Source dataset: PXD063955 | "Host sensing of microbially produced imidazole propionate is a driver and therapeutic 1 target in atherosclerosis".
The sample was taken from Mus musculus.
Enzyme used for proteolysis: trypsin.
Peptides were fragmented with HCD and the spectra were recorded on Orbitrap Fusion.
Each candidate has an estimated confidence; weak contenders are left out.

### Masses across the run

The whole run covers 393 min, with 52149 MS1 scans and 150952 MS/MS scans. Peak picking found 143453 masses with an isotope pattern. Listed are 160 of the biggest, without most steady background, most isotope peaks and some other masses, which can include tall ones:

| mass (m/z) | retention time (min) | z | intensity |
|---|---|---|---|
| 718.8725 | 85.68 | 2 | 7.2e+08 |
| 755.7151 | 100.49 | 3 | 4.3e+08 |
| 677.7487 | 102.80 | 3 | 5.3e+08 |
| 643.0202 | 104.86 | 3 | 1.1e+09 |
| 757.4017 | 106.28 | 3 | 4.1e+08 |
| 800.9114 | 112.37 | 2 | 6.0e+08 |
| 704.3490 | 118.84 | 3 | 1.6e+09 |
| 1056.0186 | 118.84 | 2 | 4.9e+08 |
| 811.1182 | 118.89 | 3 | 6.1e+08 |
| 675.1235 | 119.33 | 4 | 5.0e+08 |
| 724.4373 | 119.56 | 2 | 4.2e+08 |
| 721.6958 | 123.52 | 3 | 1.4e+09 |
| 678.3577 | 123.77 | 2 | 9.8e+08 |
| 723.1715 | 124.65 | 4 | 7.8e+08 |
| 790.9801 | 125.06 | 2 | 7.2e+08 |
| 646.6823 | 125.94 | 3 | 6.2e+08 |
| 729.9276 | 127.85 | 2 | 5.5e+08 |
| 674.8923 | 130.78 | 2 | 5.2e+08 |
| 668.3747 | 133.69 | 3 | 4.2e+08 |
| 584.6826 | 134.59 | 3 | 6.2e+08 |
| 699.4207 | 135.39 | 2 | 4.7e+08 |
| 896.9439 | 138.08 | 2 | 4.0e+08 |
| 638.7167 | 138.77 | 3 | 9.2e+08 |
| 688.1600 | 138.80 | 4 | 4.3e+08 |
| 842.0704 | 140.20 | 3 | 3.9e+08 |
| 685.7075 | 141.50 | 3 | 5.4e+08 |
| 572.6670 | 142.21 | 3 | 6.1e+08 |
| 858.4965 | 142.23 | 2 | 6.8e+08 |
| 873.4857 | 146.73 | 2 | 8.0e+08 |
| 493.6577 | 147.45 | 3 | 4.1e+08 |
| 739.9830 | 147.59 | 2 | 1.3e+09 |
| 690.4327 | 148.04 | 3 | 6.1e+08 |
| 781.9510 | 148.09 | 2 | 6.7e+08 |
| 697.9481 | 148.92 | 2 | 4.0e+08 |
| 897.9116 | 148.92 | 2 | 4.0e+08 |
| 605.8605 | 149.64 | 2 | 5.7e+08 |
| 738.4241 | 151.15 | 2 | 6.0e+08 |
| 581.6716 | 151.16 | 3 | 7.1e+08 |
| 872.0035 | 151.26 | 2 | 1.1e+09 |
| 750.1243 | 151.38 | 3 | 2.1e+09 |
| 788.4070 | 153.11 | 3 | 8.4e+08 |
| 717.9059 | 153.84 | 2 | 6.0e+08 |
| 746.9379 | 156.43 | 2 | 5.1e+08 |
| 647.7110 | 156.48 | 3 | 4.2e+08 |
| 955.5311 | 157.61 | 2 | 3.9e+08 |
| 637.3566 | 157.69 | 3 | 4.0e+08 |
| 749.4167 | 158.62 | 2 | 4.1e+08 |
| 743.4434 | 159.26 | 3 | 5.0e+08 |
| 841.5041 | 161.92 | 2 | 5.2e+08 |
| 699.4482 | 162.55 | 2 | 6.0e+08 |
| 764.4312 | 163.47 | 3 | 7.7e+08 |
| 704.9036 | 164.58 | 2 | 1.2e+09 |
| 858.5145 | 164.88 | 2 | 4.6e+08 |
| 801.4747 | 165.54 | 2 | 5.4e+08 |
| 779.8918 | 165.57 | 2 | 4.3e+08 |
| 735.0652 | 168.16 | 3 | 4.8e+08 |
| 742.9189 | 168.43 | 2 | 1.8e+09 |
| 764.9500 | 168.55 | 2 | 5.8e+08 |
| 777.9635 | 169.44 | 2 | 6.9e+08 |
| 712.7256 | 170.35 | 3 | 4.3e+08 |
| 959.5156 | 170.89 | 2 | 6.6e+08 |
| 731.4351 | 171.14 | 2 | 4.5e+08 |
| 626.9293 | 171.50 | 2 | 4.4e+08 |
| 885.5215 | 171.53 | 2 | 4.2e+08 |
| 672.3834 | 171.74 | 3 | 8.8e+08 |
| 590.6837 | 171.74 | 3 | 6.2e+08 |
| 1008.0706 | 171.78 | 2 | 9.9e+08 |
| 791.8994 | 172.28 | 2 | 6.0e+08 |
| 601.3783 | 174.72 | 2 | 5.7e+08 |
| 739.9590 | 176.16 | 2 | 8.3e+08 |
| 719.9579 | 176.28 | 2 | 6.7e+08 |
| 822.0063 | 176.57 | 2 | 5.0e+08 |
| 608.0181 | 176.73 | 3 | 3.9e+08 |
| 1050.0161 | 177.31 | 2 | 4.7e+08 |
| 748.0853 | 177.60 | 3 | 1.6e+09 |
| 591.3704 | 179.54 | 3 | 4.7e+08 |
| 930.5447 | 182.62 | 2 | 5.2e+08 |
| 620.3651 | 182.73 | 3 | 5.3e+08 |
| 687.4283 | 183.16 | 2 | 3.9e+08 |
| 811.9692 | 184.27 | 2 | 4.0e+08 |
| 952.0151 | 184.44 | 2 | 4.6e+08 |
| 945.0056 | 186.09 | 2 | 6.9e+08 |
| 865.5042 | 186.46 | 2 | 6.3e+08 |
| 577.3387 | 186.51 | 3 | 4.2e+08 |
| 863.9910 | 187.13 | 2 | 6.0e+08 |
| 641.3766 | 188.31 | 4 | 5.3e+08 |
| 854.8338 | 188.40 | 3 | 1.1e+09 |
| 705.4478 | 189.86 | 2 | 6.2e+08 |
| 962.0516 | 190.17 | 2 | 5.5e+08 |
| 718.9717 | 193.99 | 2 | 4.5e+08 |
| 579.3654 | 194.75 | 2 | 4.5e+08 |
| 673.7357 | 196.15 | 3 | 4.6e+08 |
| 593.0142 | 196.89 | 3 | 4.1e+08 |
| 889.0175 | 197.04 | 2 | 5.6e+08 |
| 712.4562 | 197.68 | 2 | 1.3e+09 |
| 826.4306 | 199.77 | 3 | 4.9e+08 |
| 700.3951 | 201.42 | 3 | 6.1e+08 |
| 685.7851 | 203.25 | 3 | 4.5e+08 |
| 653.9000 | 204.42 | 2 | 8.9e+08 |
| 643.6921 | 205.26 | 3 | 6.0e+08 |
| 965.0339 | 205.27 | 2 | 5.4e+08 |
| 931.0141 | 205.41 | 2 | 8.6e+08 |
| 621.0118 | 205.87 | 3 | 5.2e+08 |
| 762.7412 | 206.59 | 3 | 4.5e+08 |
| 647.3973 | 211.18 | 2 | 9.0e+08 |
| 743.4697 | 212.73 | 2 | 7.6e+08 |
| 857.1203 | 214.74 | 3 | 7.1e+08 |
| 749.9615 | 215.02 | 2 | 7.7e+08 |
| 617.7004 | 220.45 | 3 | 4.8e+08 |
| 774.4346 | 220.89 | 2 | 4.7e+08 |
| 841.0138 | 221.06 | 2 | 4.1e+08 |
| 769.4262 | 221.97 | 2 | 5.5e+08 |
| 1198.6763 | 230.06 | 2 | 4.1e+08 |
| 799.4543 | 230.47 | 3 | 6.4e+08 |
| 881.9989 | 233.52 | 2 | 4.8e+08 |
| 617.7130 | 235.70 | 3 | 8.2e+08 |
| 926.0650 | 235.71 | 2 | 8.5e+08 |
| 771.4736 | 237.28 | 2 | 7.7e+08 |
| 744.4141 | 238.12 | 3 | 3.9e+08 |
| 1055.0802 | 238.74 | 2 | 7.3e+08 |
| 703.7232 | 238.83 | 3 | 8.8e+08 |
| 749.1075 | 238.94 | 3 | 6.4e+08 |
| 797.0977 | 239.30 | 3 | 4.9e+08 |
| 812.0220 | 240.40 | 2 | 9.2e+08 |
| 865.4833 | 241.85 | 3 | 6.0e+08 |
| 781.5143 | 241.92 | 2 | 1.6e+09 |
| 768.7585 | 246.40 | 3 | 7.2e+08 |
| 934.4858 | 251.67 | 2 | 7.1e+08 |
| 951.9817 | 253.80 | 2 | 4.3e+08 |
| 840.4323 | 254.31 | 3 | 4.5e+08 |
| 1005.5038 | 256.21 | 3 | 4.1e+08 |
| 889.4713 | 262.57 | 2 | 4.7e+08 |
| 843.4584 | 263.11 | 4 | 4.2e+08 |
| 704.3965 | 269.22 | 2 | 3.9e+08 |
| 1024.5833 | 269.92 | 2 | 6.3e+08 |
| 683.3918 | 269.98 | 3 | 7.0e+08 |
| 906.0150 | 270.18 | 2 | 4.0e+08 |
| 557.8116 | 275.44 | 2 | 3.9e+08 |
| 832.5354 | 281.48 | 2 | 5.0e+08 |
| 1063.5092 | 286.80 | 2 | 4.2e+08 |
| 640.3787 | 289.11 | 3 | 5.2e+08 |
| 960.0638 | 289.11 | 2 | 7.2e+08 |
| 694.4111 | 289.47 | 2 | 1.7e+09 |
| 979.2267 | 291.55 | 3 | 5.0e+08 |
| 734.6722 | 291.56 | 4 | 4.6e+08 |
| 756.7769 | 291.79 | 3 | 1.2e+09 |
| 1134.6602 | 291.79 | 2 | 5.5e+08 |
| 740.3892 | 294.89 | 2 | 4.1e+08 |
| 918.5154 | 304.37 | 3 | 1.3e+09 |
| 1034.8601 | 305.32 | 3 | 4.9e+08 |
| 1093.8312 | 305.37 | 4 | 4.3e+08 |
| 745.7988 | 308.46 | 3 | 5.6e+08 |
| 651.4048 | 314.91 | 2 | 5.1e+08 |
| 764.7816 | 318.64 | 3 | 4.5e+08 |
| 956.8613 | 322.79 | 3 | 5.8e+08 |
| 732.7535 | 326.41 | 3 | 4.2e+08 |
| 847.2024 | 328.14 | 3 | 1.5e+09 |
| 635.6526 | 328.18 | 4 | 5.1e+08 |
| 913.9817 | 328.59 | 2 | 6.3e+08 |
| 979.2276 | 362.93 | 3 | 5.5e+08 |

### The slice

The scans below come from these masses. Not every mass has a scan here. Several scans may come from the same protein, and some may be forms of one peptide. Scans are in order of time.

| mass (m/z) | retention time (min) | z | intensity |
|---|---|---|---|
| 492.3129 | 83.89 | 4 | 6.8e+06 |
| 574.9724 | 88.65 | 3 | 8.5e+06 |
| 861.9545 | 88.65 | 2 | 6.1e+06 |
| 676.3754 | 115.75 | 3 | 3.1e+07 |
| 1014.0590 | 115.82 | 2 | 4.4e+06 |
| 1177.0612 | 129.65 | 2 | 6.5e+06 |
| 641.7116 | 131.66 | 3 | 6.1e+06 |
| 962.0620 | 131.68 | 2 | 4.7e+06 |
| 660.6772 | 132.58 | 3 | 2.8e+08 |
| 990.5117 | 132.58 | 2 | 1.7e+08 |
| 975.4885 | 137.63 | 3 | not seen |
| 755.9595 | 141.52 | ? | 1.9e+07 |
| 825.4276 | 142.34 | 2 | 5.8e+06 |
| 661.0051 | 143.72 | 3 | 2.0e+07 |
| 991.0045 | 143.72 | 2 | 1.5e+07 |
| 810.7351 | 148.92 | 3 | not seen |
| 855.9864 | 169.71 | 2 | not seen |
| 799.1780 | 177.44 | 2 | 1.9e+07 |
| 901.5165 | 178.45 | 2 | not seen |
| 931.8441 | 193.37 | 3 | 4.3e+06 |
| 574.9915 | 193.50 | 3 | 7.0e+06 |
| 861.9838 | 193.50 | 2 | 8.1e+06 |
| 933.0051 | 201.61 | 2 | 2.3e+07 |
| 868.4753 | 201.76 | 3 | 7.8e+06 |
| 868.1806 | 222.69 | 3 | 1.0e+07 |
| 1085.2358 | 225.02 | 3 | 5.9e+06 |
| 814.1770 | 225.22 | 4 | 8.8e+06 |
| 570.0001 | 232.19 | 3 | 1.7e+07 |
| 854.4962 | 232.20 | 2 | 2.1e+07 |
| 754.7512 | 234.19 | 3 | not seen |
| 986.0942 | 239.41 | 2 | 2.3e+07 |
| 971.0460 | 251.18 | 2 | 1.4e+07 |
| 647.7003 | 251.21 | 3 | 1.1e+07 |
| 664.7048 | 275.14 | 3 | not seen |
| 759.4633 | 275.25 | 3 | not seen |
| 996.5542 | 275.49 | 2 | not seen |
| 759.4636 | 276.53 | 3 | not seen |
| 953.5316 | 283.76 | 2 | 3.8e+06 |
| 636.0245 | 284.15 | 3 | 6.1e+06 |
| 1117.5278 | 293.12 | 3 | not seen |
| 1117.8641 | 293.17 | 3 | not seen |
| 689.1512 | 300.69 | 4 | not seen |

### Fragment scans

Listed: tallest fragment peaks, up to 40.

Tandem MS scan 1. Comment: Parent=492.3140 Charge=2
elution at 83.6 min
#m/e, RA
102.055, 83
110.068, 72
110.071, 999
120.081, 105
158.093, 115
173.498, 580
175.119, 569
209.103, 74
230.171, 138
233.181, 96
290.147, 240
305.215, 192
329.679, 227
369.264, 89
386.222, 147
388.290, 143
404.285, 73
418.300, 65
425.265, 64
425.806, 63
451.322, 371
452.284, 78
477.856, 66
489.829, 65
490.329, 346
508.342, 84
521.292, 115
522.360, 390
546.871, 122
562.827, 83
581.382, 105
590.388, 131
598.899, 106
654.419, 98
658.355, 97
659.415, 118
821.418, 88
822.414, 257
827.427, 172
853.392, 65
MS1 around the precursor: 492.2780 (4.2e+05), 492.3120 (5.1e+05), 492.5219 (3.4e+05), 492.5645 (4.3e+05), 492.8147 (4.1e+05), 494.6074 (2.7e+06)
Top hit: unidentified

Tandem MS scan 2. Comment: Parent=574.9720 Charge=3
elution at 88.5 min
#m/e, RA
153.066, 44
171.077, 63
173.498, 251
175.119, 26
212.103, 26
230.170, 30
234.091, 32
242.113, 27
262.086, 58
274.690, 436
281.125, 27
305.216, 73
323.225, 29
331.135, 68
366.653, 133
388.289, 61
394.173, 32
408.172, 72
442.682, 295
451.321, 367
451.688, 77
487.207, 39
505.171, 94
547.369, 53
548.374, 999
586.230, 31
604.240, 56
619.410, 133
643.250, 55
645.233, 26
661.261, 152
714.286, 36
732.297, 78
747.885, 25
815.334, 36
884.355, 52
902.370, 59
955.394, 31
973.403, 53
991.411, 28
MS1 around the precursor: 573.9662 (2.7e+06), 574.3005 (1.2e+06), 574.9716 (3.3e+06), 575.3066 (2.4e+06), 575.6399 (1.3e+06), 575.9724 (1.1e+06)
Top hit: C[Carbamidomethyl]TGGEVGATSALAPK[TMTpro]
Confidence: 99%
Protein: Large ribosomal subunit protein uL11 (Rpl12, P35979)
Peak assignments: 234.091 a2 | 262.086 b2 | 274.690 y2^2+ | 305.216 tag ion | 451.321 y1 | 505.171 b5 | 548.374 y2 | 586.230 b6-18 | 604.240 b6 | 619.410 y3 | 643.250 b7-18 | 661.261 b7 | 714.286 b8-18 | 732.297 b8 | 815.334 b9-18 | 902.370 b10-18 | 973.403 b11-18 | 991.411 b11

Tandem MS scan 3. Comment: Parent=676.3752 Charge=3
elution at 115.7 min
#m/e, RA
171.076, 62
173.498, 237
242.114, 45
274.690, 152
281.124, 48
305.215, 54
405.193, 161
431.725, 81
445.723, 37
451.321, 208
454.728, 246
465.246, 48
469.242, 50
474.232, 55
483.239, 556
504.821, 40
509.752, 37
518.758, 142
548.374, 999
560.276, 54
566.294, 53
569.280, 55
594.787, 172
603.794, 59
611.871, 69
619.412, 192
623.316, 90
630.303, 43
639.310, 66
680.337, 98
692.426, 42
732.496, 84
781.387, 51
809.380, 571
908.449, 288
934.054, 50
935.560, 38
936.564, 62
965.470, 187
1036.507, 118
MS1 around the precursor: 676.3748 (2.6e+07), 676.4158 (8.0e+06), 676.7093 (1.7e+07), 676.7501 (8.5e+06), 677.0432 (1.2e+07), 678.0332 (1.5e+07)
Compared with scan 2, the neutral mass is about 304.21 Da heavier. Shared peaks include scan 2's y1, y2, y2^2+ and y3. Shifted by that mass: scan 2's b2 to 566.294, b5 to 809.380, b6 to 908.449, b7 to 965.470, b8 to 1036.507.
Top hit: [TMTpro]-C[Carbamidomethyl]TGGEVGATSALAPK[TMTpro]
Confidence: 99%
Protein: Large ribosomal subunit protein uL11 (Rpl12, P35979)
Peak assignments: 274.690 y2^2+ | 305.215 tag ion | 451.321 y1 | 465.246 b1 | 548.374 y2 | 566.294 b2 | 619.412 y3 | 623.316 b3 | 680.337 b4 | 732.496 y4 | 781.387 a5 | 809.380 b5 | 908.449 b6 | 965.470 b7 | 1036.507 b8

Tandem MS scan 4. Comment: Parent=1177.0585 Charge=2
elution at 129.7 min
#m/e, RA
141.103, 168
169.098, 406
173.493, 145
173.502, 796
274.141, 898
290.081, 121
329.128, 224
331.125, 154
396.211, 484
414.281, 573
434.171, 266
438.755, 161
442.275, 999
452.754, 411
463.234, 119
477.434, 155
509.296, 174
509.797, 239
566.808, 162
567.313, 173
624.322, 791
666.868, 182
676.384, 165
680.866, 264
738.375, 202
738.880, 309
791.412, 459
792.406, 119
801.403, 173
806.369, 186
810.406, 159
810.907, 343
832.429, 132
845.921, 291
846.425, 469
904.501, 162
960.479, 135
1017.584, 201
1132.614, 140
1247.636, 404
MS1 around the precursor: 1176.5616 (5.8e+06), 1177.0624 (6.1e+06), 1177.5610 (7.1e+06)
Top hit: [TMTpro]-HPHDIIDDINSWC[Carbamidomethyl]SGVPS
Confidence: 90%
Protein: a variant or close relative of Large ribosomal subunit protein uL11 (Rpl12, P35979)
Peak assignments: 414.281 a1 | 442.275 b1 | 463.234 int(PHDI) | 676.384 b3 | 680.866 b9^2+ | 791.412 b4 | 904.501 b5 | 1017.584 b6 | 1132.614 b7 | 1247.636 b8

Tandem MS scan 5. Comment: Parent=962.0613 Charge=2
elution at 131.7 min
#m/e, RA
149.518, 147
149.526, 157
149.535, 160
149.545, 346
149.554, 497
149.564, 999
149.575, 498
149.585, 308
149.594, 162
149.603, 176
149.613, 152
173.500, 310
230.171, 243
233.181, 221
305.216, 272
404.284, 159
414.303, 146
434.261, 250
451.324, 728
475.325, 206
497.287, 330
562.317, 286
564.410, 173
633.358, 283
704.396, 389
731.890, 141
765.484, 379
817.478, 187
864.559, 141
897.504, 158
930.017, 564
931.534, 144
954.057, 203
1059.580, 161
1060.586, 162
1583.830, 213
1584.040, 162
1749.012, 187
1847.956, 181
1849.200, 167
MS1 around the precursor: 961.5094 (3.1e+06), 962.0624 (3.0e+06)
Top hit: [TMTpro]-EQAALNQVNSIK[TMTpro]
Confidence: 99%
Protein: Tripartite motif-containing protein 16 (Trim16, Q99PP9)
Peak assignments: 305.216 tag ion | 434.261 b1 | 451.324 y1 | 562.317 b2 | 564.410 y2 | 633.358 b3 | 704.396 b4 | 765.484 y4 | 817.478 b5 | 864.559 y5 | 931.534 b6 | 1059.580 b7 | 1060.586 b7 iso1

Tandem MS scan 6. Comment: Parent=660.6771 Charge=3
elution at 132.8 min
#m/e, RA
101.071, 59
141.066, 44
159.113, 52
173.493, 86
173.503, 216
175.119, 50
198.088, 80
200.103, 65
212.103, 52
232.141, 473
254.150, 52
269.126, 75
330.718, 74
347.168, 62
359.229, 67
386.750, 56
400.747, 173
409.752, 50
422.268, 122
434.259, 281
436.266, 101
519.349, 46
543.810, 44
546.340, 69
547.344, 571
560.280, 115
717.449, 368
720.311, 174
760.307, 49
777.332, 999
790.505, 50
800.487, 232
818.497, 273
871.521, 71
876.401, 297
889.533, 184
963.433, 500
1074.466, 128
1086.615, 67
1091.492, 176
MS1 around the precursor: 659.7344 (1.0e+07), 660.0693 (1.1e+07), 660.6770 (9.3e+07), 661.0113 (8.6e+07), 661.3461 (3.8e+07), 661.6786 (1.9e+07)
Top hit: [TMTpro]-EILGTAQSVGC[Carbamidomethyl]NVDGR
Confidence: 99%
Protein: Large ribosomal subunit protein uL11 (Rpl12, P35979)
Peak assignments: 101.071 immonium Q | 175.119 y1 | 200.103 int(AQ) | 232.141 y2 | 347.168 y3 | 434.259 b1 | 519.349 a2 | 547.344 b2 | 560.280 y5 | 717.449 b4 | 720.311 y6 | 760.307 y7-17 | 777.332 y7 | 790.505 a5 | 800.487 b5-18 | 818.497 b5 | 871.521 b6-18 | 876.401 y8 | 889.533 b6 | 963.433 y9 | 1074.466 y10-17 | 1086.615 b8-18 | 1091.492 y10

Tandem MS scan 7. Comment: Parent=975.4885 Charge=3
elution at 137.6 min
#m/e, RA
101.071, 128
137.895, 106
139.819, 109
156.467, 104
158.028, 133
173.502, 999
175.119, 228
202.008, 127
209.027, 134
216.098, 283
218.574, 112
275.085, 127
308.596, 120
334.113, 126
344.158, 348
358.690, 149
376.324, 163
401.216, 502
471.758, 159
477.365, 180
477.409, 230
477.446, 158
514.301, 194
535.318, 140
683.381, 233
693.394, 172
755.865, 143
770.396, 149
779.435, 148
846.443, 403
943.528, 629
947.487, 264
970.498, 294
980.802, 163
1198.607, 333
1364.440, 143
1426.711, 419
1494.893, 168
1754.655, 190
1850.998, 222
Top hit: none found

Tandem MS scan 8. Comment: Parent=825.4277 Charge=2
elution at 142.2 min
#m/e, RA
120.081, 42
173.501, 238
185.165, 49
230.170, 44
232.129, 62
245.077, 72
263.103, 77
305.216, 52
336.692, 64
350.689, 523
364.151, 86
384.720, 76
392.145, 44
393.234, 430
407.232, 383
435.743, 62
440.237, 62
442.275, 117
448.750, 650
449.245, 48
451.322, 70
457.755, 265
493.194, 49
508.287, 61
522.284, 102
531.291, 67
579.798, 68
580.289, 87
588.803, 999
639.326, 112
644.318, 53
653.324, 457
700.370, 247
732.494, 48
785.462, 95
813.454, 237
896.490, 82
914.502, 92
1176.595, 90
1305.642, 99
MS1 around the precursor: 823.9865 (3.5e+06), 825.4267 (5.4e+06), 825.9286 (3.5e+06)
Top hit: [TMTpro]-HSGNITFDEIVN
Confidence: 99%
Protein: Large ribosomal subunit protein uL11 (Rpl12, P35979)
Peak assignments: 120.081 immonium F | 232.129 y2 | 245.077 int(DE) | 263.103 int(FD) | 305.216 tag ion | 364.151 int(TFD) | 392.145 int(FDE) | 442.275 b1 | 448.750 b6-18^2+ | 449.245 b6-17^2+ | 457.755 b6^2+ | 493.194 int(TFDE) | 522.284 b7-18^2+ | 531.291 b7^2+ | 579.798 b8-18^2+ | 580.289 b8-17^2+ | 588.803 b8^2+ | 644.318 b9-18^2+ | 653.324 b9^2+ | 700.370 b4 | 785.462 a5 | 813.454 b5 | 896.490 b6-18 | 914.502 b6 | 1176.595 b8 | 1305.642 b9

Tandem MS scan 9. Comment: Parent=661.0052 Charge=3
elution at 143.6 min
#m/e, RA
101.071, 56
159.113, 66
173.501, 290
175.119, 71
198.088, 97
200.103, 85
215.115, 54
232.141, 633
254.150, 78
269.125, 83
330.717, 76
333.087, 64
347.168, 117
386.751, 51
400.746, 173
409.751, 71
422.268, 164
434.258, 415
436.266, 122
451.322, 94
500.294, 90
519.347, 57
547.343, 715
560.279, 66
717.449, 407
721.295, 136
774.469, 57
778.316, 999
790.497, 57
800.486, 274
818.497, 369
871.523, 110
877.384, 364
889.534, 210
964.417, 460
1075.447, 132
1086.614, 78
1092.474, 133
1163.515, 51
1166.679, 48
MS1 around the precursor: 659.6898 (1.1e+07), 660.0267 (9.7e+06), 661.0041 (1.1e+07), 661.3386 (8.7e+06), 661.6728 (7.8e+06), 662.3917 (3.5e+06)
Compared with scan 6, the neutral mass is about 0.98 Da heavier. Recurring here: scan 6's b1, b2, b4, b5, b6, y1, y2 and y3. Shifted by that mass: that scan's y6 to 721.295, y7 to 778.316, y8 to 877.384, y9 to 964.417, y10 to 1092.474.
Top hit: [TMTpro]-EILGTAQSVGC[Carbamidomethyl]N[Deamidated]VDGR
Confidence: 90%
Protein: Large ribosomal subunit protein uL11 (Rpl12, P35979)
Peak assignments: 101.071 immonium Q | 175.119 y1 | 200.103 int(AQ) | 215.115 y2-17 | 232.141 y2 | 333.087 int(GC[Carbamidomethyl]N[Deamidated]) | 347.168 y3 | 434.258 b1 | 519.347 a2 | 547.343 b2 | 717.449 b4 | 721.295 y6 | 778.316 y7 | 790.497 a5 | 800.486 b5-18 | 818.497 b5 | 871.523 b6-18 | 877.384 y8 | 889.534 b6 | 964.417 y9 | 1075.447 y10-17 | 1086.614 b8-18 | 1092.474 y10 | 1163.515 y11

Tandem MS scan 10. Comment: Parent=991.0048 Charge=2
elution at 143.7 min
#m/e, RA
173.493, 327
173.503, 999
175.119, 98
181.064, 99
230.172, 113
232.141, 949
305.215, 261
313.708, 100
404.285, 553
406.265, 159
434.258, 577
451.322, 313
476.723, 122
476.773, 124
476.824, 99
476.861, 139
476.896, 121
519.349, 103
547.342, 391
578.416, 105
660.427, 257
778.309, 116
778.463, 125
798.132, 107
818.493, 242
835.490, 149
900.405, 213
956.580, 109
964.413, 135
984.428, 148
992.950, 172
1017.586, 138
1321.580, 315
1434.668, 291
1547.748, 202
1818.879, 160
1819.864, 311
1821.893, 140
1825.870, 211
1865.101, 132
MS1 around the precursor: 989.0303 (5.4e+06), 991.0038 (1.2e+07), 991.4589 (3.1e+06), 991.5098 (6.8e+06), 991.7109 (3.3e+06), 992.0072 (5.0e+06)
Same neutral mass as scan 9, in a different charge state and at about the same time. The peaks in common include that scan's b1, b2, b5, y1, y2, y7 and y9.
Top hit: [TMTpro]-EILGTAQSVGC[Carbamidomethyl]N[Deamidated]VDGR
Confidence: 80%
Protein: Large ribosomal subunit protein uL11 (Rpl12, P35979), if the peptide is right
Peak assignments: 175.119 y1 | 232.141 y2 | 305.215 tag ion | 406.265 a1 | 434.258 b1 | 519.349 a2 | 547.342 b2 | 660.427 b3 | 778.309 y7 | 818.493 b5 | 964.413 y9 | 1017.586 b7 | 1321.580 y13 | 1434.668 y14 | 1547.748 y15

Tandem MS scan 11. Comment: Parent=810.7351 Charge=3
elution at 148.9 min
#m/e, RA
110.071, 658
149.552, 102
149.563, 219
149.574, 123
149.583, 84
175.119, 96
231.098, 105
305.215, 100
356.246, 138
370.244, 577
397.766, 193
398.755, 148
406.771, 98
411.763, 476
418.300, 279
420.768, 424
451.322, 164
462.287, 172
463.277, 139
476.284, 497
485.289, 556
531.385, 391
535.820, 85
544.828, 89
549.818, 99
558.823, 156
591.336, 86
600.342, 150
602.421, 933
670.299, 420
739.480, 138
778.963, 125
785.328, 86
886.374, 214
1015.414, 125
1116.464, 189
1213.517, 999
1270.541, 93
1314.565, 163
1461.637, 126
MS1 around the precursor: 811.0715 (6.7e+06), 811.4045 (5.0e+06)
Top hit: [TMTpro]-ILAHTEFTPTETDTYAC[Carbamidomethyl]R
Confidence: 99%
Protein: Beta-2-microglobulin (B2m, P01887)
Peak assignments: 110.071 immonium H | 175.119 y1 | 231.098 int(TE) | 305.215 tag ion | 370.244 b4^2+ | 411.763 b5-18^2+ | 418.300 b1 | 420.768 b5^2+ | 476.284 b6-18^2+ | 485.289 b6^2+ | 531.385 b2 | 549.818 b7-18^2+ | 558.823 b7^2+ | 600.342 b8-18^2+ | 602.421 b3 | 670.299 y5 | 739.480 b4 | 785.328 y6 | 886.374 y7 | 1015.414 y8 | 1116.464 y9 | 1213.517 y10 | 1314.565 y11 | 1461.637 y12

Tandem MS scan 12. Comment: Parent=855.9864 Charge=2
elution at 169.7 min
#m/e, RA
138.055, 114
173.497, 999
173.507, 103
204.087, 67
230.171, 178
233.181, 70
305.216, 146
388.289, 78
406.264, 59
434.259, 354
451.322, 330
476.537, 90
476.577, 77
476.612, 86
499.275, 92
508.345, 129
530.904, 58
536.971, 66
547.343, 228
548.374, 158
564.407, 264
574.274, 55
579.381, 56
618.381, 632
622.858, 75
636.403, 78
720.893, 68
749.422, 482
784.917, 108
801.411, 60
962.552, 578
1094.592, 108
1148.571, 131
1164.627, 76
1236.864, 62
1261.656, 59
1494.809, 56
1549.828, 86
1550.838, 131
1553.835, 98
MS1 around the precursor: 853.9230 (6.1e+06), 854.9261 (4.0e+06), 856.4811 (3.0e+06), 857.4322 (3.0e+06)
Top hit: [TMTpro]-ELAMPGEDLK[TMTpro]
Confidence: 99%
Protein: Elongation factor Tu, mitochondrial (Tufm, Q8BFR5)
Peak assignments: 305.216 tag ion | 406.264 a1 | 434.259 b1 | 451.322 y1 | 547.343 b2 | 564.407 y2 | 618.381 b3 | 749.422 b4 | 962.552 y6 | 1164.627 y8

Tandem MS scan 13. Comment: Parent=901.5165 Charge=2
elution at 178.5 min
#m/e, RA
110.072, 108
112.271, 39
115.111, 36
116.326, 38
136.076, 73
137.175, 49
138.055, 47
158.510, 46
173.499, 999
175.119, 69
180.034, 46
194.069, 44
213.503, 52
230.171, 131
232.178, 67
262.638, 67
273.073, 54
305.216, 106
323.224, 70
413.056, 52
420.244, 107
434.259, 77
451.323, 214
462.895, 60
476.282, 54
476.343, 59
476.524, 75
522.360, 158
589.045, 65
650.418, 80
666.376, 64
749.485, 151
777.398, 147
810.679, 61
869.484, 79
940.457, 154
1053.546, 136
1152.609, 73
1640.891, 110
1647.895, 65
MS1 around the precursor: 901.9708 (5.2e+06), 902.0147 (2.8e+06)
Top hit: [TMTpro]-EIDDYIVQAK[TMTpro]
Confidence: 99%
Protein: Receptor expression-enhancing protein 3 (Reep3, Q99KK1)
Peak assignments: 136.076 immonium Y | 305.216 tag ion | 434.259 b1 | 451.323 y1 | 522.360 y2 | 650.418 y3 | 749.485 y4 | 777.398 b4 | 940.457 b5 | 1053.546 b6 | 1152.609 b7

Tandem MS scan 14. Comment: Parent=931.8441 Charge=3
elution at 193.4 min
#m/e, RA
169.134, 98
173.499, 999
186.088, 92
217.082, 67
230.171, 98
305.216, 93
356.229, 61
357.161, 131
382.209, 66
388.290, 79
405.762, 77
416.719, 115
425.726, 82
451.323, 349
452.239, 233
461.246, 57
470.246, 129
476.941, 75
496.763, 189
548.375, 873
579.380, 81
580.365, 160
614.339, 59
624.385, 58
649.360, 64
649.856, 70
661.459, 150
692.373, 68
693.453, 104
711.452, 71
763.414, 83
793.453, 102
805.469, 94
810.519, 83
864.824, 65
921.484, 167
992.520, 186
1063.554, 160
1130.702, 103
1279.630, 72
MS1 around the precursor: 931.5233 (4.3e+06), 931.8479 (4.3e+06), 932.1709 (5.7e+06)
Top hit: [TMTpro]-MQQASAAASEAQGQPVC[Carbamidomethyl]LLPK[TMTpro]
Confidence: 90%
Protein: Arginyl-tRNA--protein transferase 1 (Ate1, Q9Z2A5)
Peak assignments: 305.216 tag ion | 357.161 int(PVC[Carbamidomethyl]) | 382.209 int(GQPV) | 451.323 y1 | 470.246 int(PVC[Carbamidomethyl]L) | 548.375 y2 | 661.459 y3 | 692.373 b3 | 763.414 b4 | 921.484 b6 | 992.520 b7 | 1063.554 b8 | 1130.702 y7 | 1279.630 b10

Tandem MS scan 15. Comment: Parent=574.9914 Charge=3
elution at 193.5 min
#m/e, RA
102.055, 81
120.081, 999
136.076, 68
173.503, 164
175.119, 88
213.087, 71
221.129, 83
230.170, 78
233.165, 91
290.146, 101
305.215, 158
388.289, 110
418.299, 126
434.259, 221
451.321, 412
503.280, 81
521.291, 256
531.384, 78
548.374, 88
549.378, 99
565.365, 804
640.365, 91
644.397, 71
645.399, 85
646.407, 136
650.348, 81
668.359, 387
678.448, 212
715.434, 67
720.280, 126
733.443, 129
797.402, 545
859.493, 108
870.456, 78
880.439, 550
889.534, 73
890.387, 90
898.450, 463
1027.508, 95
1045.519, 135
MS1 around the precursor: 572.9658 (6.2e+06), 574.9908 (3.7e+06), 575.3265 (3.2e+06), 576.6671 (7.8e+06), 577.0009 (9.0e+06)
Top hit: [TMTpro]-ESFETFINK[TMTpro]
Confidence: 99%
Protein: Cullin-4A (Cul4a, Q3TCH7)
Peak assignments: 102.055 immonium E | 120.081 immonium F | 305.215 tag ion | 434.259 b1 | 451.321 y1 | 503.280 b2-18 | 521.291 b2 | 565.365 y2 | 640.365 a3 | 650.348 b3-18 | 668.359 b3 | 678.448 y3 | 797.402 b4 | 870.456 a5 | 880.439 b5-18 | 898.450 b5 | 1027.508 b6-18 | 1045.519 b6

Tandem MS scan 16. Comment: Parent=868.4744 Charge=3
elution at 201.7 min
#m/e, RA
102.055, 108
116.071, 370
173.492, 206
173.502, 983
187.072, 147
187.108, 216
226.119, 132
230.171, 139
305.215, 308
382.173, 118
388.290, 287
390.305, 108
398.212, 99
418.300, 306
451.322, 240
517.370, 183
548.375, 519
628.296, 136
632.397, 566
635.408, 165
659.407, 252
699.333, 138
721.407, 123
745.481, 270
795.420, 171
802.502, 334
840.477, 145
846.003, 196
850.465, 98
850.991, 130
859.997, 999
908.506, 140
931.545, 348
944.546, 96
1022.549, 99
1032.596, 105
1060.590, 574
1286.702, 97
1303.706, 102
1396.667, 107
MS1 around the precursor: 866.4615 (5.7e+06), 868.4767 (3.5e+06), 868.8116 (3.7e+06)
Top hit: [TMTpro]-IVDLGEEPEK[TMTpro]PAGSSVEAAP
Confidence: 99%
Protein: Tripartite motif-containing protein 16 (Trim16, Q99PP9)
Peak assignments: 102.055 immonium E | 116.071 y1 | 187.072 int(GE) | 187.108 y2 | 226.119 int(PAG) | 305.215 tag ion | 390.305 a1 | 418.300 b1 | 517.370 b2 | 632.397 b3 | 659.407 int(PEK[TMTpro]) | 699.333 y8-18 | 745.481 b4 | 802.502 b5 | 850.991 b10-18^2+ | 859.997 b10^2+ | 931.545 b6 | 1032.596 a7 | 1060.590 b7

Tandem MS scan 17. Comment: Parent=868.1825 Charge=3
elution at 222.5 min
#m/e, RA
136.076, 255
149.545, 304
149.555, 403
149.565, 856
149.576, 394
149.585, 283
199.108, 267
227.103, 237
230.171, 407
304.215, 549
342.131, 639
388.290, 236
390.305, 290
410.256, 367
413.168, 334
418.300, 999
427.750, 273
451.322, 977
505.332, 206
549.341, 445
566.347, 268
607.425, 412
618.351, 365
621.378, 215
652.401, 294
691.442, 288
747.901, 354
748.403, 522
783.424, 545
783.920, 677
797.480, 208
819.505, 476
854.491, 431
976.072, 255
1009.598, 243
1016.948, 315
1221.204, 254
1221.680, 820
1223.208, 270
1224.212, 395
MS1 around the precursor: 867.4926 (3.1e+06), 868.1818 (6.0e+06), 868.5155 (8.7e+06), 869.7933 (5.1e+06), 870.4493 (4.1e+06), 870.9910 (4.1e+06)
Top hit: [TMTpro]-LSFPSIK[TMTpro]PDTDQTLK[TMTpro]
Confidence: 90%
Protein: Zinc finger protein ubi-d4 (Dpf2, Q61103)
Peak assignments: 390.305 a1 | 418.300 b1 | 451.322 y1 | 505.332 b2 | 652.401 b3 | 691.442 b7^2+ | 797.480 b9^2+ | 976.072 y12^2+ | 1009.598 y6 | 1221.680 y8

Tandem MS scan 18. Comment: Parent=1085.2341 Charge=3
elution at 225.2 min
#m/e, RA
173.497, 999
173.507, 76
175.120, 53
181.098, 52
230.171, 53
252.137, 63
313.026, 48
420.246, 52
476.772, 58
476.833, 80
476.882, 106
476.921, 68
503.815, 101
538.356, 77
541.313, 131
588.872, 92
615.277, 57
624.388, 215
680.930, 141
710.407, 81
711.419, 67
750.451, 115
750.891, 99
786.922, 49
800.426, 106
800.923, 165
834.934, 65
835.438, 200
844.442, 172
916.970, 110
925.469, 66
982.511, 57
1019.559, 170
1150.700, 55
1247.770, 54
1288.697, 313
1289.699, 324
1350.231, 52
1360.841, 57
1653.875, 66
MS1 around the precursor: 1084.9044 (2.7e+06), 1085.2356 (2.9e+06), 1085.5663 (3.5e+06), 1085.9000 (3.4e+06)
Top hit: [TMTpro]-K[TMTpro]GPDGLALPNNYC[Carbamidomethyl]DFC[Carbamidomethyl]LGDSK[TMTpro]
Confidence: 90%
Protein: Zinc finger protein ubi-d4 (Dpf2, Q61103)
Peak assignments: 503.815 b4^2+ | 538.356 y2 | 588.872 b6^2+ | 624.388 b7^2+ | 680.930 b8^2+ | 710.407 y4 | 1247.770 b7 | 1360.841 b8

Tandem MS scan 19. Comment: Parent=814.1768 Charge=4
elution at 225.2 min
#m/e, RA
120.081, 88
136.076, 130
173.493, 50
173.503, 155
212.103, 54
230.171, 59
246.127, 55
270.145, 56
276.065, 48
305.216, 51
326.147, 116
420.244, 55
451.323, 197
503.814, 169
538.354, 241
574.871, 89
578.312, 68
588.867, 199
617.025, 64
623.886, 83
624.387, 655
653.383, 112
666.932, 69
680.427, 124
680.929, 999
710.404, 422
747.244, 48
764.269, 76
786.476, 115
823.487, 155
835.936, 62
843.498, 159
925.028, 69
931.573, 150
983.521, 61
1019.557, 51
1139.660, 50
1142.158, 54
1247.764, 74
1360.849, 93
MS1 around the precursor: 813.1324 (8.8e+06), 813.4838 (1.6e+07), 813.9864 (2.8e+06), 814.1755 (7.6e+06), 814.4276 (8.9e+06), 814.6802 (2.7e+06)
Same neutral mass as scan 18, at another charge and at about the same time. Recurring here: that scan's b4^2+, b6^2+, b7, b7^2+, b8, b8^2+, y2 and y4.
Top hit: [TMTpro]-K[TMTpro]GPDGLALPNNYC[Carbamidomethyl]DFC[Carbamidomethyl]LGDSK[TMTpro]
Confidence: 99%
Protein: Zinc finger protein ubi-d4 (Dpf2, Q61103)
Peak assignments: 120.081 immonium F | 136.076 immonium Y | 212.103 int(PN) | 276.065 int(C[Carbamidomethyl]D) | 305.216 tag ion | 326.147 int(PNN) | 451.323 y1 | 503.814 b4^2+ | 538.354 y2 | 588.867 b6^2+ | 624.387 b7^2+ | 653.383 y3 | 680.929 b8^2+ | 710.404 y4 | 764.269 int(PNNYC[Carbamidomethyl]D) | 786.476 b10^2+ | 823.487 y5 | 843.498 b11^2+ | 925.028 b12^2+ | 983.521 y6 | 1247.764 b7 | 1360.849 b8

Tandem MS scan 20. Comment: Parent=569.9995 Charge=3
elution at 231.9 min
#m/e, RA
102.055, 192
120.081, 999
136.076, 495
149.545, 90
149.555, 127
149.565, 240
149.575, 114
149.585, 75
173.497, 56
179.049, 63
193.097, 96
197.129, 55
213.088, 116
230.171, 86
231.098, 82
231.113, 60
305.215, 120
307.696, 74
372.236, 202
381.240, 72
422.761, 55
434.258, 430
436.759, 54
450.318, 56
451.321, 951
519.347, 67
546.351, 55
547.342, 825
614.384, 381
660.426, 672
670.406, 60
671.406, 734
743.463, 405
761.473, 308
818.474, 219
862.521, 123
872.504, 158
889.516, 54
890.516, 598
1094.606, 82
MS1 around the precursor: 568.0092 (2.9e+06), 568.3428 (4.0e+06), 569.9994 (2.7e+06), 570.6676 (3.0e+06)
Top hit: [TMTpro]-ELLTEFGYK[TMTpro]
Confidence: 99%
Protein: Elongation factor Tu, mitochondrial (Tufm, Q8BFR5)
Peak assignments: 102.055 immonium E | 120.081 immonium F | 136.076 immonium Y | 213.088 int(TE-18) | 231.098 int(TE) | 305.215 tag ion | 307.696 y2^2+ | 434.258 b1 | 451.321 y1 | 519.347 a2 | 547.342 b2 | 614.384 y2 | 660.426 b3 | 671.406 y3 | 743.463 b4-18 | 761.473 b4 | 818.474 y4 | 862.521 a5 | 872.504 b5-18 | 890.516 b5 | 1094.606 b7

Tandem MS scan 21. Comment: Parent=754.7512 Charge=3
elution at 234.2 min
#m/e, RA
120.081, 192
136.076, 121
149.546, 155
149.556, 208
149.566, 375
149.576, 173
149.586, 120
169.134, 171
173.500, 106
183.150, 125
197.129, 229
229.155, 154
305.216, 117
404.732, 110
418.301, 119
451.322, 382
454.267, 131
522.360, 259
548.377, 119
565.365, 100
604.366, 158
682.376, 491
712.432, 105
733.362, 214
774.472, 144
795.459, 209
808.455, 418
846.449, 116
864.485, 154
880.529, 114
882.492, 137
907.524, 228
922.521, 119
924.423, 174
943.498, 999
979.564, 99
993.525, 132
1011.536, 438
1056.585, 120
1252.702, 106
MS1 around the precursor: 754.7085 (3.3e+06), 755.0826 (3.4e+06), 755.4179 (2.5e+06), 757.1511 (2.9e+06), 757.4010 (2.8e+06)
Top hit: [TMTpro]-LADFGVAGQLTDTM[Oxidation]AK[TMTpro]
Confidence: 90%
Protein: Serine/threonine-protein kinase 3 (Stk3, Q9JI10) (or a close relative)
Peak assignments: 120.081 immonium F | 305.216 tag ion | 418.301 b1 | 451.322 y1 | 522.360 y2 | 604.366 b3 | 808.455 b5 | 907.524 b6 | 922.521 y6-64

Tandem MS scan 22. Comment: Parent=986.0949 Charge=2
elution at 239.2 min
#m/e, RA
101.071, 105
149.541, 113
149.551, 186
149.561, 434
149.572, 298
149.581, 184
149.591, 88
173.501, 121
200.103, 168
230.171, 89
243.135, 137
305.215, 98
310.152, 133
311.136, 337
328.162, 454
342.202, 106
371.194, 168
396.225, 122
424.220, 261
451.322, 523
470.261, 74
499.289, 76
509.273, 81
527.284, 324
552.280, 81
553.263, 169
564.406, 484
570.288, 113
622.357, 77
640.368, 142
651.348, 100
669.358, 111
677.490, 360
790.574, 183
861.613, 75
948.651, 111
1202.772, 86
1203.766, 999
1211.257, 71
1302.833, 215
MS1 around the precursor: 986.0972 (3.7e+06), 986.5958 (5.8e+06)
Top hit: QAQIEVVPSASALIIK[TMTpro]
Confidence: 99%
Protein: Large ribosomal subunit protein uL11 (Rpl12, P35979)
Peak assignments: 101.071 a1 | 200.103 b2 | 243.135 int(IE) | 305.215 tag ion | 310.152 b3-18 | 311.136 b3-17 | 328.162 b3 | 342.202 int(IEV) | 371.194 int(QIE) | 424.220 b4-17 | 451.322 y1 | 470.261 int(QIEV) | 527.284 int(PSASAL) | 552.280 b5-18 | 553.263 b5-17 | 564.406 y2 | 570.288 b5 | 651.348 b6-18 | 669.358 b6 | 677.490 y3 | 790.574 y4 | 861.613 y5 | 948.651 y6 | 1203.766 y9 | 1302.833 y10

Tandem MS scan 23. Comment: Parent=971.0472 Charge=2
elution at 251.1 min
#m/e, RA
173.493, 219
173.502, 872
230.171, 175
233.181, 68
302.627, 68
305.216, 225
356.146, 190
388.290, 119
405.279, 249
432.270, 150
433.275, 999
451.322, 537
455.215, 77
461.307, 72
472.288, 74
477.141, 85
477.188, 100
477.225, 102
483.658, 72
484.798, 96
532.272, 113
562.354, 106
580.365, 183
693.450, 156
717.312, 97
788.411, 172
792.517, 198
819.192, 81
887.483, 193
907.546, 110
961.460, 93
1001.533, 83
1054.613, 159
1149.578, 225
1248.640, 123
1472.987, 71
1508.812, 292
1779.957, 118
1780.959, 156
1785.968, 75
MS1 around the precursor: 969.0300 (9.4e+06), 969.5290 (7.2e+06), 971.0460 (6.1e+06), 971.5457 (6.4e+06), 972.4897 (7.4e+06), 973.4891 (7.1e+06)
Top hit: [TMTpro]-QPEEVFDVLEK[TMTpro]
Confidence: 99%
Protein: Serine/threonine-protein kinase 3 (Stk3, Q9JI10) (or a close relative)
Peak assignments: 305.216 tag ion | 356.146 int(PEE) | 405.279 a1 | 433.275 b1 | 451.322 y1 | 455.215 int(PEEV) | 562.354 y2-18 | 580.365 y2 | 693.450 y3 | 717.312 int(PEEVFD) | 788.411 b4 | 792.517 y4 | 887.483 b5 | 907.546 y5 | 1054.613 y6 | 1149.578 b7 | 1248.640 b8 | 1508.812 y10

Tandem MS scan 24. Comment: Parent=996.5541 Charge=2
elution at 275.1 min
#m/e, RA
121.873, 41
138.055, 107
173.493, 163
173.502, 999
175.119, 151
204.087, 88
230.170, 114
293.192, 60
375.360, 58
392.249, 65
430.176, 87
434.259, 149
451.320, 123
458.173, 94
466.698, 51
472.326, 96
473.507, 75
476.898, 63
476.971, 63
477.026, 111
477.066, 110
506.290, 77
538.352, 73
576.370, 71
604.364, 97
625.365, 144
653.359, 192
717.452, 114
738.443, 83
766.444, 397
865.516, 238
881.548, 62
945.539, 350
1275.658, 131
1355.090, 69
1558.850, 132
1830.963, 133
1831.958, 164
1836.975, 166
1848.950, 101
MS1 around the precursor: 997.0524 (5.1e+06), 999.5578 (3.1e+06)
Top hit: [TMTpro]-EGLISQDGSSLEALLR
Confidence: 90%
Protein: Zinc finger protein ubi-d4 (Dpf2, Q61103)
Peak assignments: 175.119 y1 | 434.259 b1 | 472.326 y4 | 576.370 a3 | 604.364 b3 | 717.452 b4 | 945.539 y9 | 1275.658 y12 | 1558.850 y15

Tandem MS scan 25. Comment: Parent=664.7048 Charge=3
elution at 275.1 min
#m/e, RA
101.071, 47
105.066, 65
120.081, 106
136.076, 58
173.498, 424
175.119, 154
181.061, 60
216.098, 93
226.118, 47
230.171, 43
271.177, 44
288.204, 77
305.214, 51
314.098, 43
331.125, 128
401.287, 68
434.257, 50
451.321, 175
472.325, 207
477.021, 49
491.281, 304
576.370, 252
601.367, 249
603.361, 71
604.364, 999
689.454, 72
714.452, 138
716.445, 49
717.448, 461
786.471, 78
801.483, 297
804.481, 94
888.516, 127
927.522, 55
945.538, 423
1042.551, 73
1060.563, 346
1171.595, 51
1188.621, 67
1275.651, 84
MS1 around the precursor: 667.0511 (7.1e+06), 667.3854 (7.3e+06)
The same neutral mass as scan 24, in a different charge state and at about the same time. Recurring here: scan 24's b1, b3, b4, y1, y4, y9 and y12.
Top hit: [TMTpro]-EGLISQDGSSLEALLR
Confidence: 99%
Protein: Zinc finger protein ubi-d4 (Dpf2, Q61103)
Peak assignments: 101.071 immonium Q | 175.119 y1 | 216.098 int(SQ) | 271.177 y2-17 | 288.204 y2 | 305.214 tag ion | 331.125 int(SQD) | 401.287 y3 | 434.257 b1 | 472.325 y4 | 491.281 b2 | 576.370 a3 | 601.367 y5 | 604.364 b3 | 689.454 a4 | 714.452 y6 | 717.448 b4 | 786.471 b5-18 | 801.483 y7 | 804.481 b5 | 888.516 y8 | 927.522 y9-18 | 945.538 y9 | 1042.551 y10-18 | 1060.563 y10 | 1171.595 y11-17 | 1188.621 y11 | 1275.651 y12

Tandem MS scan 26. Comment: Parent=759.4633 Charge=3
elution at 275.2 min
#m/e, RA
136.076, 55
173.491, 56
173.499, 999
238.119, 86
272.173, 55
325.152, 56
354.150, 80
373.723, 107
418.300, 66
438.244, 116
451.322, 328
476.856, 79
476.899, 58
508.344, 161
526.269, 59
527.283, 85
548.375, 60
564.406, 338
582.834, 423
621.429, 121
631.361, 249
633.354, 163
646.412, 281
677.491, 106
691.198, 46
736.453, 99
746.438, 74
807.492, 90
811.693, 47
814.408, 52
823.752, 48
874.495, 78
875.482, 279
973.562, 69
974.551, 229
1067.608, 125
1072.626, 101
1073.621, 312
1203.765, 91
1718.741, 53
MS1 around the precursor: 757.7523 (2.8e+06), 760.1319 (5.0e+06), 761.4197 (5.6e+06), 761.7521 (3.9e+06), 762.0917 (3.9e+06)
Relative to scan 22, the neutral mass is about 305.19 Da heavier. Recurring here: that scan's y1, y2, y3 and y9. Moved by the same mass: scan 22's b3 to 633.354, b5 to 875.482, b6 to 974.551.
Top hit: [TMTpro]-Q[Deamidated]AQIEVVPSASALIIK[TMTpro]
Confidence: 65%
Other possibilities: [TMTpro]-QAQ[Deamidated]IEVVPSASALIIK[TMTpro], 30%
Localization is not certain.
Protein: Large ribosomal subunit protein uL11 (Rpl12, P35979)
Peak assignments, taking the likeliest candidate: 451.322 y1 | 527.283 int(PSASAL) | 564.406 y2 | 633.354 b3 | 677.491 y3 | 746.438 b4 | 875.482 b5 | 974.551 b6 | 1073.621 b7 | 1203.765 y9

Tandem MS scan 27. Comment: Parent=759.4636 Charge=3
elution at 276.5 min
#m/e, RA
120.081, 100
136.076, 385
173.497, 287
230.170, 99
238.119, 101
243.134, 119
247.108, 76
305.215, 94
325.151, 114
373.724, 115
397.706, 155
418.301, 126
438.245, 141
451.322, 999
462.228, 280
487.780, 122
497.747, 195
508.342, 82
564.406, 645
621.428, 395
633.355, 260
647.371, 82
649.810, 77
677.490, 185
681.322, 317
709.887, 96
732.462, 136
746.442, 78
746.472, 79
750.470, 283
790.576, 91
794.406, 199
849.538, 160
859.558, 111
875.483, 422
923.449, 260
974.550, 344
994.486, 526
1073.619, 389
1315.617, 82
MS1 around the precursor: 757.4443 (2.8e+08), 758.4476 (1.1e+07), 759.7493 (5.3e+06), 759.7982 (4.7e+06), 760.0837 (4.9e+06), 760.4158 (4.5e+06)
Relative to scan 22, the neutral mass is about 305.19 Da heavier. Recurring here: scan 22's y1, y2, y3 and y4. Shifted by that mass: scan 22's b3 to 633.355, b5 to 875.483, b6 to 974.550.
Top hit: [TMTpro]-Q[Deamidated]AQIEVVPSASALIIK[TMTpro]
Confidence: 60%
Other possibilities: [TMTpro]-QAQ[Deamidated]IEVVPSASALIIK[TMTpro], 40%
Localization is not certain.
Protein: Large ribosomal subunit protein uL11 (Rpl12, P35979)
Peak assignments, taking the likeliest candidate: 305.215 tag ion | 451.322 y1 | 564.406 y2 | 633.355 b3 | 677.490 y3 | 746.442 b4 | 790.576 y4 | 875.483 b5 | 974.550 b6 | 1073.619 b7

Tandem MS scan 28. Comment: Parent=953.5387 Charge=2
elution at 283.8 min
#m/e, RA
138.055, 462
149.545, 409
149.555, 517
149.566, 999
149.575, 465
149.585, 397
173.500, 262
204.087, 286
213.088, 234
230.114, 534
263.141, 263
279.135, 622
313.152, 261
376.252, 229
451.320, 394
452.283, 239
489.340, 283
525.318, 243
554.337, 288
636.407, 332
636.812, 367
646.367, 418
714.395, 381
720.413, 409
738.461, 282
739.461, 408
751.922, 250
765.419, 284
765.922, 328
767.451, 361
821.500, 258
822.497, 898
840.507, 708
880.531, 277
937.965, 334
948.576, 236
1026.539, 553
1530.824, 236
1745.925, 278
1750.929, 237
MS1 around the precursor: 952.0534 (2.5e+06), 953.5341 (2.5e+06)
Top hit: [TMTpro]-AIFMIPTNPPPTFR
Confidence: 90%
Protein: Serine/threonine-protein kinase 3 (Stk3, Q9JI10) (or a close relative)
Peak assignments: 376.252 b1 | 489.340 b2 | 636.407 b3 | 714.395 y6 | 765.922 y13^2+ | 767.451 b4 | 880.531 b5 | 1026.539 y9 | 1530.824 y13

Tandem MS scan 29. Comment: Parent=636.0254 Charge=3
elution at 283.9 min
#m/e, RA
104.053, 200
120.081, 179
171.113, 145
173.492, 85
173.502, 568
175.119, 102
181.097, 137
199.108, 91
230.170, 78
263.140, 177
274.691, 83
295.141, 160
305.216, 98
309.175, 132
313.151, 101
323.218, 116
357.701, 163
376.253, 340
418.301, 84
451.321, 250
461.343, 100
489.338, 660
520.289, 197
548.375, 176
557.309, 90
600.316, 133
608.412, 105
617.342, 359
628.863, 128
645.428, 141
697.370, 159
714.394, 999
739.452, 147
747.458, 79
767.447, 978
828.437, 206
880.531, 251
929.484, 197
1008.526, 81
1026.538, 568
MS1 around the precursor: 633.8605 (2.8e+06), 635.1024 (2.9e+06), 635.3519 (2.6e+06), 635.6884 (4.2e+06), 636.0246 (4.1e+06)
The same neutral mass as scan 28, at another charge and at about the same time. Shared peaks include that scan's b1, b2, b4, b5, y6 and y9.
Top hit: [TMTpro]-AIFMIPTNPPPTFR
Confidence: 99%
Protein: Serine/threonine-protein kinase 3 (Stk3, Q9JI10) (or a close relative)
Peak assignments: 104.053 immonium M | 120.081 immonium F | 171.113 int(PT-28) | 175.119 y1 | 181.097 int(PT-18) | 199.108 int(PT) | 295.141 int(PTN-18) | 305.216 tag ion | 309.175 y5^2+ | 313.151 int(PTN) | 357.701 y6^2+ | 376.253 b1 | 461.343 a2 | 489.338 b2 | 520.289 y4 | 600.316 y5-17 | 608.412 a3 | 617.342 y5 | 697.370 y6-17 | 714.394 y6 | 739.452 a4 | 767.447 b4 | 828.437 y7 | 880.531 b5 | 929.484 y8 | 1008.526 y9-18 | 1026.538 y9

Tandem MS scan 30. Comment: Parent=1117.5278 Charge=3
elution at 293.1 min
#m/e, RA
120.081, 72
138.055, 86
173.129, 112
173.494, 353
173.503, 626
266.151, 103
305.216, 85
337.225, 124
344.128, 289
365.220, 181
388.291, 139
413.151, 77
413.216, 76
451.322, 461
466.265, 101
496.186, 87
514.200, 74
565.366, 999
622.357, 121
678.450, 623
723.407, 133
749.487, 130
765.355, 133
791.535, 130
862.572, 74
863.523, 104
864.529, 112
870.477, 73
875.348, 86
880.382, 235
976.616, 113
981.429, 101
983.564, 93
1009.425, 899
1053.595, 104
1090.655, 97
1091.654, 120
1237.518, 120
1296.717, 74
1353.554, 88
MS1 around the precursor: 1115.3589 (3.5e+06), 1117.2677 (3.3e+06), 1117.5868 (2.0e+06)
Top hit: [TMTpro]-GNC[Carbamidomethyl]EDEPMDSTVEDAVDGDFALINK[TMTpro] picked at isotope +1
Confidence: 90%
Protein: Arginyl-tRNA--protein transferase 1 (Ate1, Q9Z2A5)
Peak assignments: 120.081 immonium F | 305.216 tag ion | 344.128 int(PMD) | 451.322 y1 | 565.366 y2 | 678.450 y3 | 765.355 b4 | 791.535 y4 | 862.572 y5 | 880.382 b5 | 981.429 a6 | 1009.425 b6 | 1237.518 b8 | 1296.717 y9

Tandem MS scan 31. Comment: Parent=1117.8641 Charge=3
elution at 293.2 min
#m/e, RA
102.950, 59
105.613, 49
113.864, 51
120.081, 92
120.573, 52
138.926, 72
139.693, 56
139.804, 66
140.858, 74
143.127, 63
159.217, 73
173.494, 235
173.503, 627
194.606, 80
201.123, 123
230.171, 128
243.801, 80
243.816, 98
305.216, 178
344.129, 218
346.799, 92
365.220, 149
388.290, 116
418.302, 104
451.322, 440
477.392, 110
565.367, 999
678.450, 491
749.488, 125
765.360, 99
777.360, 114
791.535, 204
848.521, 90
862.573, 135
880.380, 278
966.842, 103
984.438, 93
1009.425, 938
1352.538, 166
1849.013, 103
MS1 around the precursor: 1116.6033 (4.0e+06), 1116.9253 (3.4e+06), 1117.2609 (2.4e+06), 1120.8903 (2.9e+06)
Top hit: [TMTpro]-GNC[Carbamidomethyl]EDEPMDSTVEDAVDGDFALINK[TMTpro] picked at isotope +2
Confidence: 90%
Protein: Arginyl-tRNA--protein transferase 1 (Ate1, Q9Z2A5)
Peak assignments: 120.081 immonium F | 201.123 int(TV) | 305.216 tag ion | 344.129 int(PMD) | 451.322 y1 | 565.367 y2 | 678.450 y3 | 765.360 b4 | 791.535 y4 | 862.573 y5 | 880.380 b5 | 1009.425 b6 | 1352.538 b9

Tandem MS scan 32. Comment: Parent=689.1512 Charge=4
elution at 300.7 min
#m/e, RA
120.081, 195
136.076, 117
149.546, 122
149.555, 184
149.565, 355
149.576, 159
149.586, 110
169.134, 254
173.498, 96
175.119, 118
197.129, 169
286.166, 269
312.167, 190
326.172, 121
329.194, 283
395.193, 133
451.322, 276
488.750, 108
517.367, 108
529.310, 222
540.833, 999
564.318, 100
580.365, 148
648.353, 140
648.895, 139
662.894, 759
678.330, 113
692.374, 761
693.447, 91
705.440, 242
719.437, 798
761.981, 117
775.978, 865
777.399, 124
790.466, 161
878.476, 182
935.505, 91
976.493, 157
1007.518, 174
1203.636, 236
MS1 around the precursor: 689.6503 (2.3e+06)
Top hit: [TMTpro]-DLDK[TMTpro]PFLLPVESVYSIPGR
Confidence: 99%
Protein: Elongation factor Tu, mitochondrial (Tufm, Q8BFR5)
Peak assignments: 120.081 immonium F | 136.076 immonium Y | 169.134 int(PV-28) | 175.119 y1 | 197.129 int(PV) | 312.167 y3-17 | 326.172 int(PVE) | 329.194 y3 | 529.310 y5 | 540.833 b4^2+ | 648.353 b3 | 662.894 b6^2+ | 692.374 y6 | 719.437 b7^2+ | 775.978 b8^2+ | 878.476 y8 | 1007.518 y9 | 1203.636 y11
Likely also present: [TMTpro]-EDEVQAIATLIEK[TMTpro], 3+, precursor 689.73. Ions: 451.322 y1 | 580.365 y2 | 678.330 b3 | 693.447 y3 | 777.399 b4 | 976.493 b6

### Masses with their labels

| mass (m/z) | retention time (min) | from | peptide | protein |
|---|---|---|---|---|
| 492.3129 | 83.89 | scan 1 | unknown | - |
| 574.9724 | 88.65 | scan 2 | C[Carbamidomethyl]TGGEVGATSALAPK[TMTpro] | Rpl12 |
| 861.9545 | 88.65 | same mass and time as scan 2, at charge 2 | C[Carbamidomethyl]TGGEVGATSALAPK[TMTpro] | Rpl12 |
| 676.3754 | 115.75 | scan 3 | [TMTpro]-C[Carbamidomethyl]TGGEVGATSALAPK[TMTpro] | Rpl12 |
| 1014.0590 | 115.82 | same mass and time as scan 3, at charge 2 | [TMTpro]-C[Carbamidomethyl]TGGEVGATSALAPK[TMTpro] | Rpl12 |
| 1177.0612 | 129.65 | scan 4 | [TMTpro]-HPHDIIDDINSWC[Carbamidomethyl]SGVPS | a variant or close relative of Rpl12 |
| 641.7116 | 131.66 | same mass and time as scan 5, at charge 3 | [TMTpro]-EQAALNQVNSIK[TMTpro] | Trim16 |
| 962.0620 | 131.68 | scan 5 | [TMTpro]-EQAALNQVNSIK[TMTpro] | Trim16 |
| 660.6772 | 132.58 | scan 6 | [TMTpro]-EILGTAQSVGC[Carbamidomethyl]NVDGR | Rpl12 |
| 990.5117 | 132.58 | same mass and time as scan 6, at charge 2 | [TMTpro]-EILGTAQSVGC[Carbamidomethyl]NVDGR | Rpl12 |
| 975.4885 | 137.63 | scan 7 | unknown | - |
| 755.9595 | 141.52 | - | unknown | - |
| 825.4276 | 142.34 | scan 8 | [TMTpro]-HSGNITFDEIVN | Rpl12 |
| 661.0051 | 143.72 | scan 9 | [TMTpro]-EILGTAQSVGC[Carbamidomethyl]N[Deamidated]VDGR | Rpl12 |
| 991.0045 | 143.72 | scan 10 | [TMTpro]-EILGTAQSVGC[Carbamidomethyl]N[Deamidated]VDGR (uncertain) | Rpl12, if the peptide is right |
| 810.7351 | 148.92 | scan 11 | [TMTpro]-ILAHTEFTPTETDTYAC[Carbamidomethyl]R | B2m |
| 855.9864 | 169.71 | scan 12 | [TMTpro]-ELAMPGEDLK[TMTpro] | Tufm |
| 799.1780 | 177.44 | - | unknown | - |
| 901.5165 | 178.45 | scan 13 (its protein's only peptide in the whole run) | [TMTpro]-EIDDYIVQAK[TMTpro] | Reep3 (rests on one peptide) |
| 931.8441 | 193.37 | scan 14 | [TMTpro]-MQQASAAASEAQGQPVC[Carbamidomethyl]LLPK[TMTpro] | Ate1 |
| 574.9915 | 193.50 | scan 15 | [TMTpro]-ESFETFINK[TMTpro] | Cul4a |
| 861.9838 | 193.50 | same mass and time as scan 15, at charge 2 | [TMTpro]-ESFETFINK[TMTpro] | Cul4a |
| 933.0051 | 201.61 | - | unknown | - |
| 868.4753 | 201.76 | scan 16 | [TMTpro]-IVDLGEEPEK[TMTpro]PAGSSVEAAP | Trim16 |
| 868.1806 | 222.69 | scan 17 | [TMTpro]-LSFPSIK[TMTpro]PDTDQTLK[TMTpro] | Dpf2 |
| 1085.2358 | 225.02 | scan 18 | [TMTpro]-K[TMTpro]GPDGLALPNNYC[Carbamidomethyl]DFC[Carbamidomethyl]LGDSK[TMTpro] | Dpf2 |
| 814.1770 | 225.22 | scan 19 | [TMTpro]-K[TMTpro]GPDGLALPNNYC[Carbamidomethyl]DFC[Carbamidomethyl]LGDSK[TMTpro] | Dpf2 |
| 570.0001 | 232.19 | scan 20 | [TMTpro]-ELLTEFGYK[TMTpro] | Tufm |
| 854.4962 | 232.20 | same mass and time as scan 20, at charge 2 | [TMTpro]-ELLTEFGYK[TMTpro] | Tufm |
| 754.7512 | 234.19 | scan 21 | [TMTpro]-LADFGVAGQLTDTM[Oxidation]AK[TMTpro] | Stk3 (or a close relative) |
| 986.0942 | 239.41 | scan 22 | QAQIEVVPSASALIIK[TMTpro] | Rpl12 |
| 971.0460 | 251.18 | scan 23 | [TMTpro]-QPEEVFDVLEK[TMTpro] | Stk3 (or a close relative) |
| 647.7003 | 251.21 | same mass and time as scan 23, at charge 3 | [TMTpro]-QPEEVFDVLEK[TMTpro] | Stk3 (or a close relative) |
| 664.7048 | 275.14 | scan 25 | [TMTpro]-EGLISQDGSSLEALLR | Dpf2 |
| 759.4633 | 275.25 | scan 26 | [TMTpro]-Q[Deamidated]AQIEVVPSASALIIK[TMTpro] (site uncertain) | Rpl12 |
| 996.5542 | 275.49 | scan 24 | [TMTpro]-EGLISQDGSSLEALLR | Dpf2 |
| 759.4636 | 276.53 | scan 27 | [TMTpro]-Q[Deamidated]AQIEVVPSASALIIK[TMTpro] (site uncertain) | Rpl12 |
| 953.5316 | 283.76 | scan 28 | [TMTpro]-AIFMIPTNPPPTFR | Stk3 (or a close relative) |
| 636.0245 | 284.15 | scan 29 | [TMTpro]-AIFMIPTNPPPTFR | Stk3 (or a close relative) |
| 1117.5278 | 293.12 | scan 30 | [TMTpro]-GNC[Carbamidomethyl]EDEPMDSTVEDAVDGDFALINK[TMTpro] picked at isotope +1 | Ate1 |
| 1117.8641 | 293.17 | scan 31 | [TMTpro]-GNC[Carbamidomethyl]EDEPMDSTVEDAVDGDFALINK[TMTpro] picked at isotope +2 | Ate1 |
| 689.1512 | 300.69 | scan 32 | [TMTpro]-DLDK[TMTpro]PFLLPVESVYSIPGR | Tufm |

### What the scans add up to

- Scans 2, 3, 4, 6, 8, 9, 22, 26 and 27: 5 peptides of Large ribosomal subunit protein uL11 (Rpl12, P35979) or of its close relatives. Scan 10 may belong here too.
- Scans 5 and 16: 2 peptides of Tripartite motif-containing protein 16 (Trim16, Q99PP9). These scans cover residues 233-244 and 537-556 of its 556 residues.
- Scans 12, 20 and 32: 3 peptides of Elongation factor Tu, mitochondrial (Tufm, Q8BFR5). These scans cover residues 201-209, 253-271 and 396-405 of its 452 residues.
- Scans 14, 30 and 31: 2 peptides of Arginyl-tRNA--protein transferase 1 (Ate1, Q9Z2A5). These scans cover residues 109-133 and 223-243 of its 516 residues.
- Scans 17, 18, 19, 24 and 25: 3 peptides of Zinc finger protein ubi-d4 (Dpf2, Q61103). These scans cover residues 93-107, 109-124 and 261-281 of its 391 residues.
- Scans 21, 23, 28 and 29: 3 peptides of Serine/threonine-protein kinase 3 (Stk3, Q9JI10). These scans cover residues 22-32, 162-177 and 229-242 of its 497 residues. Each could also come from a close relative.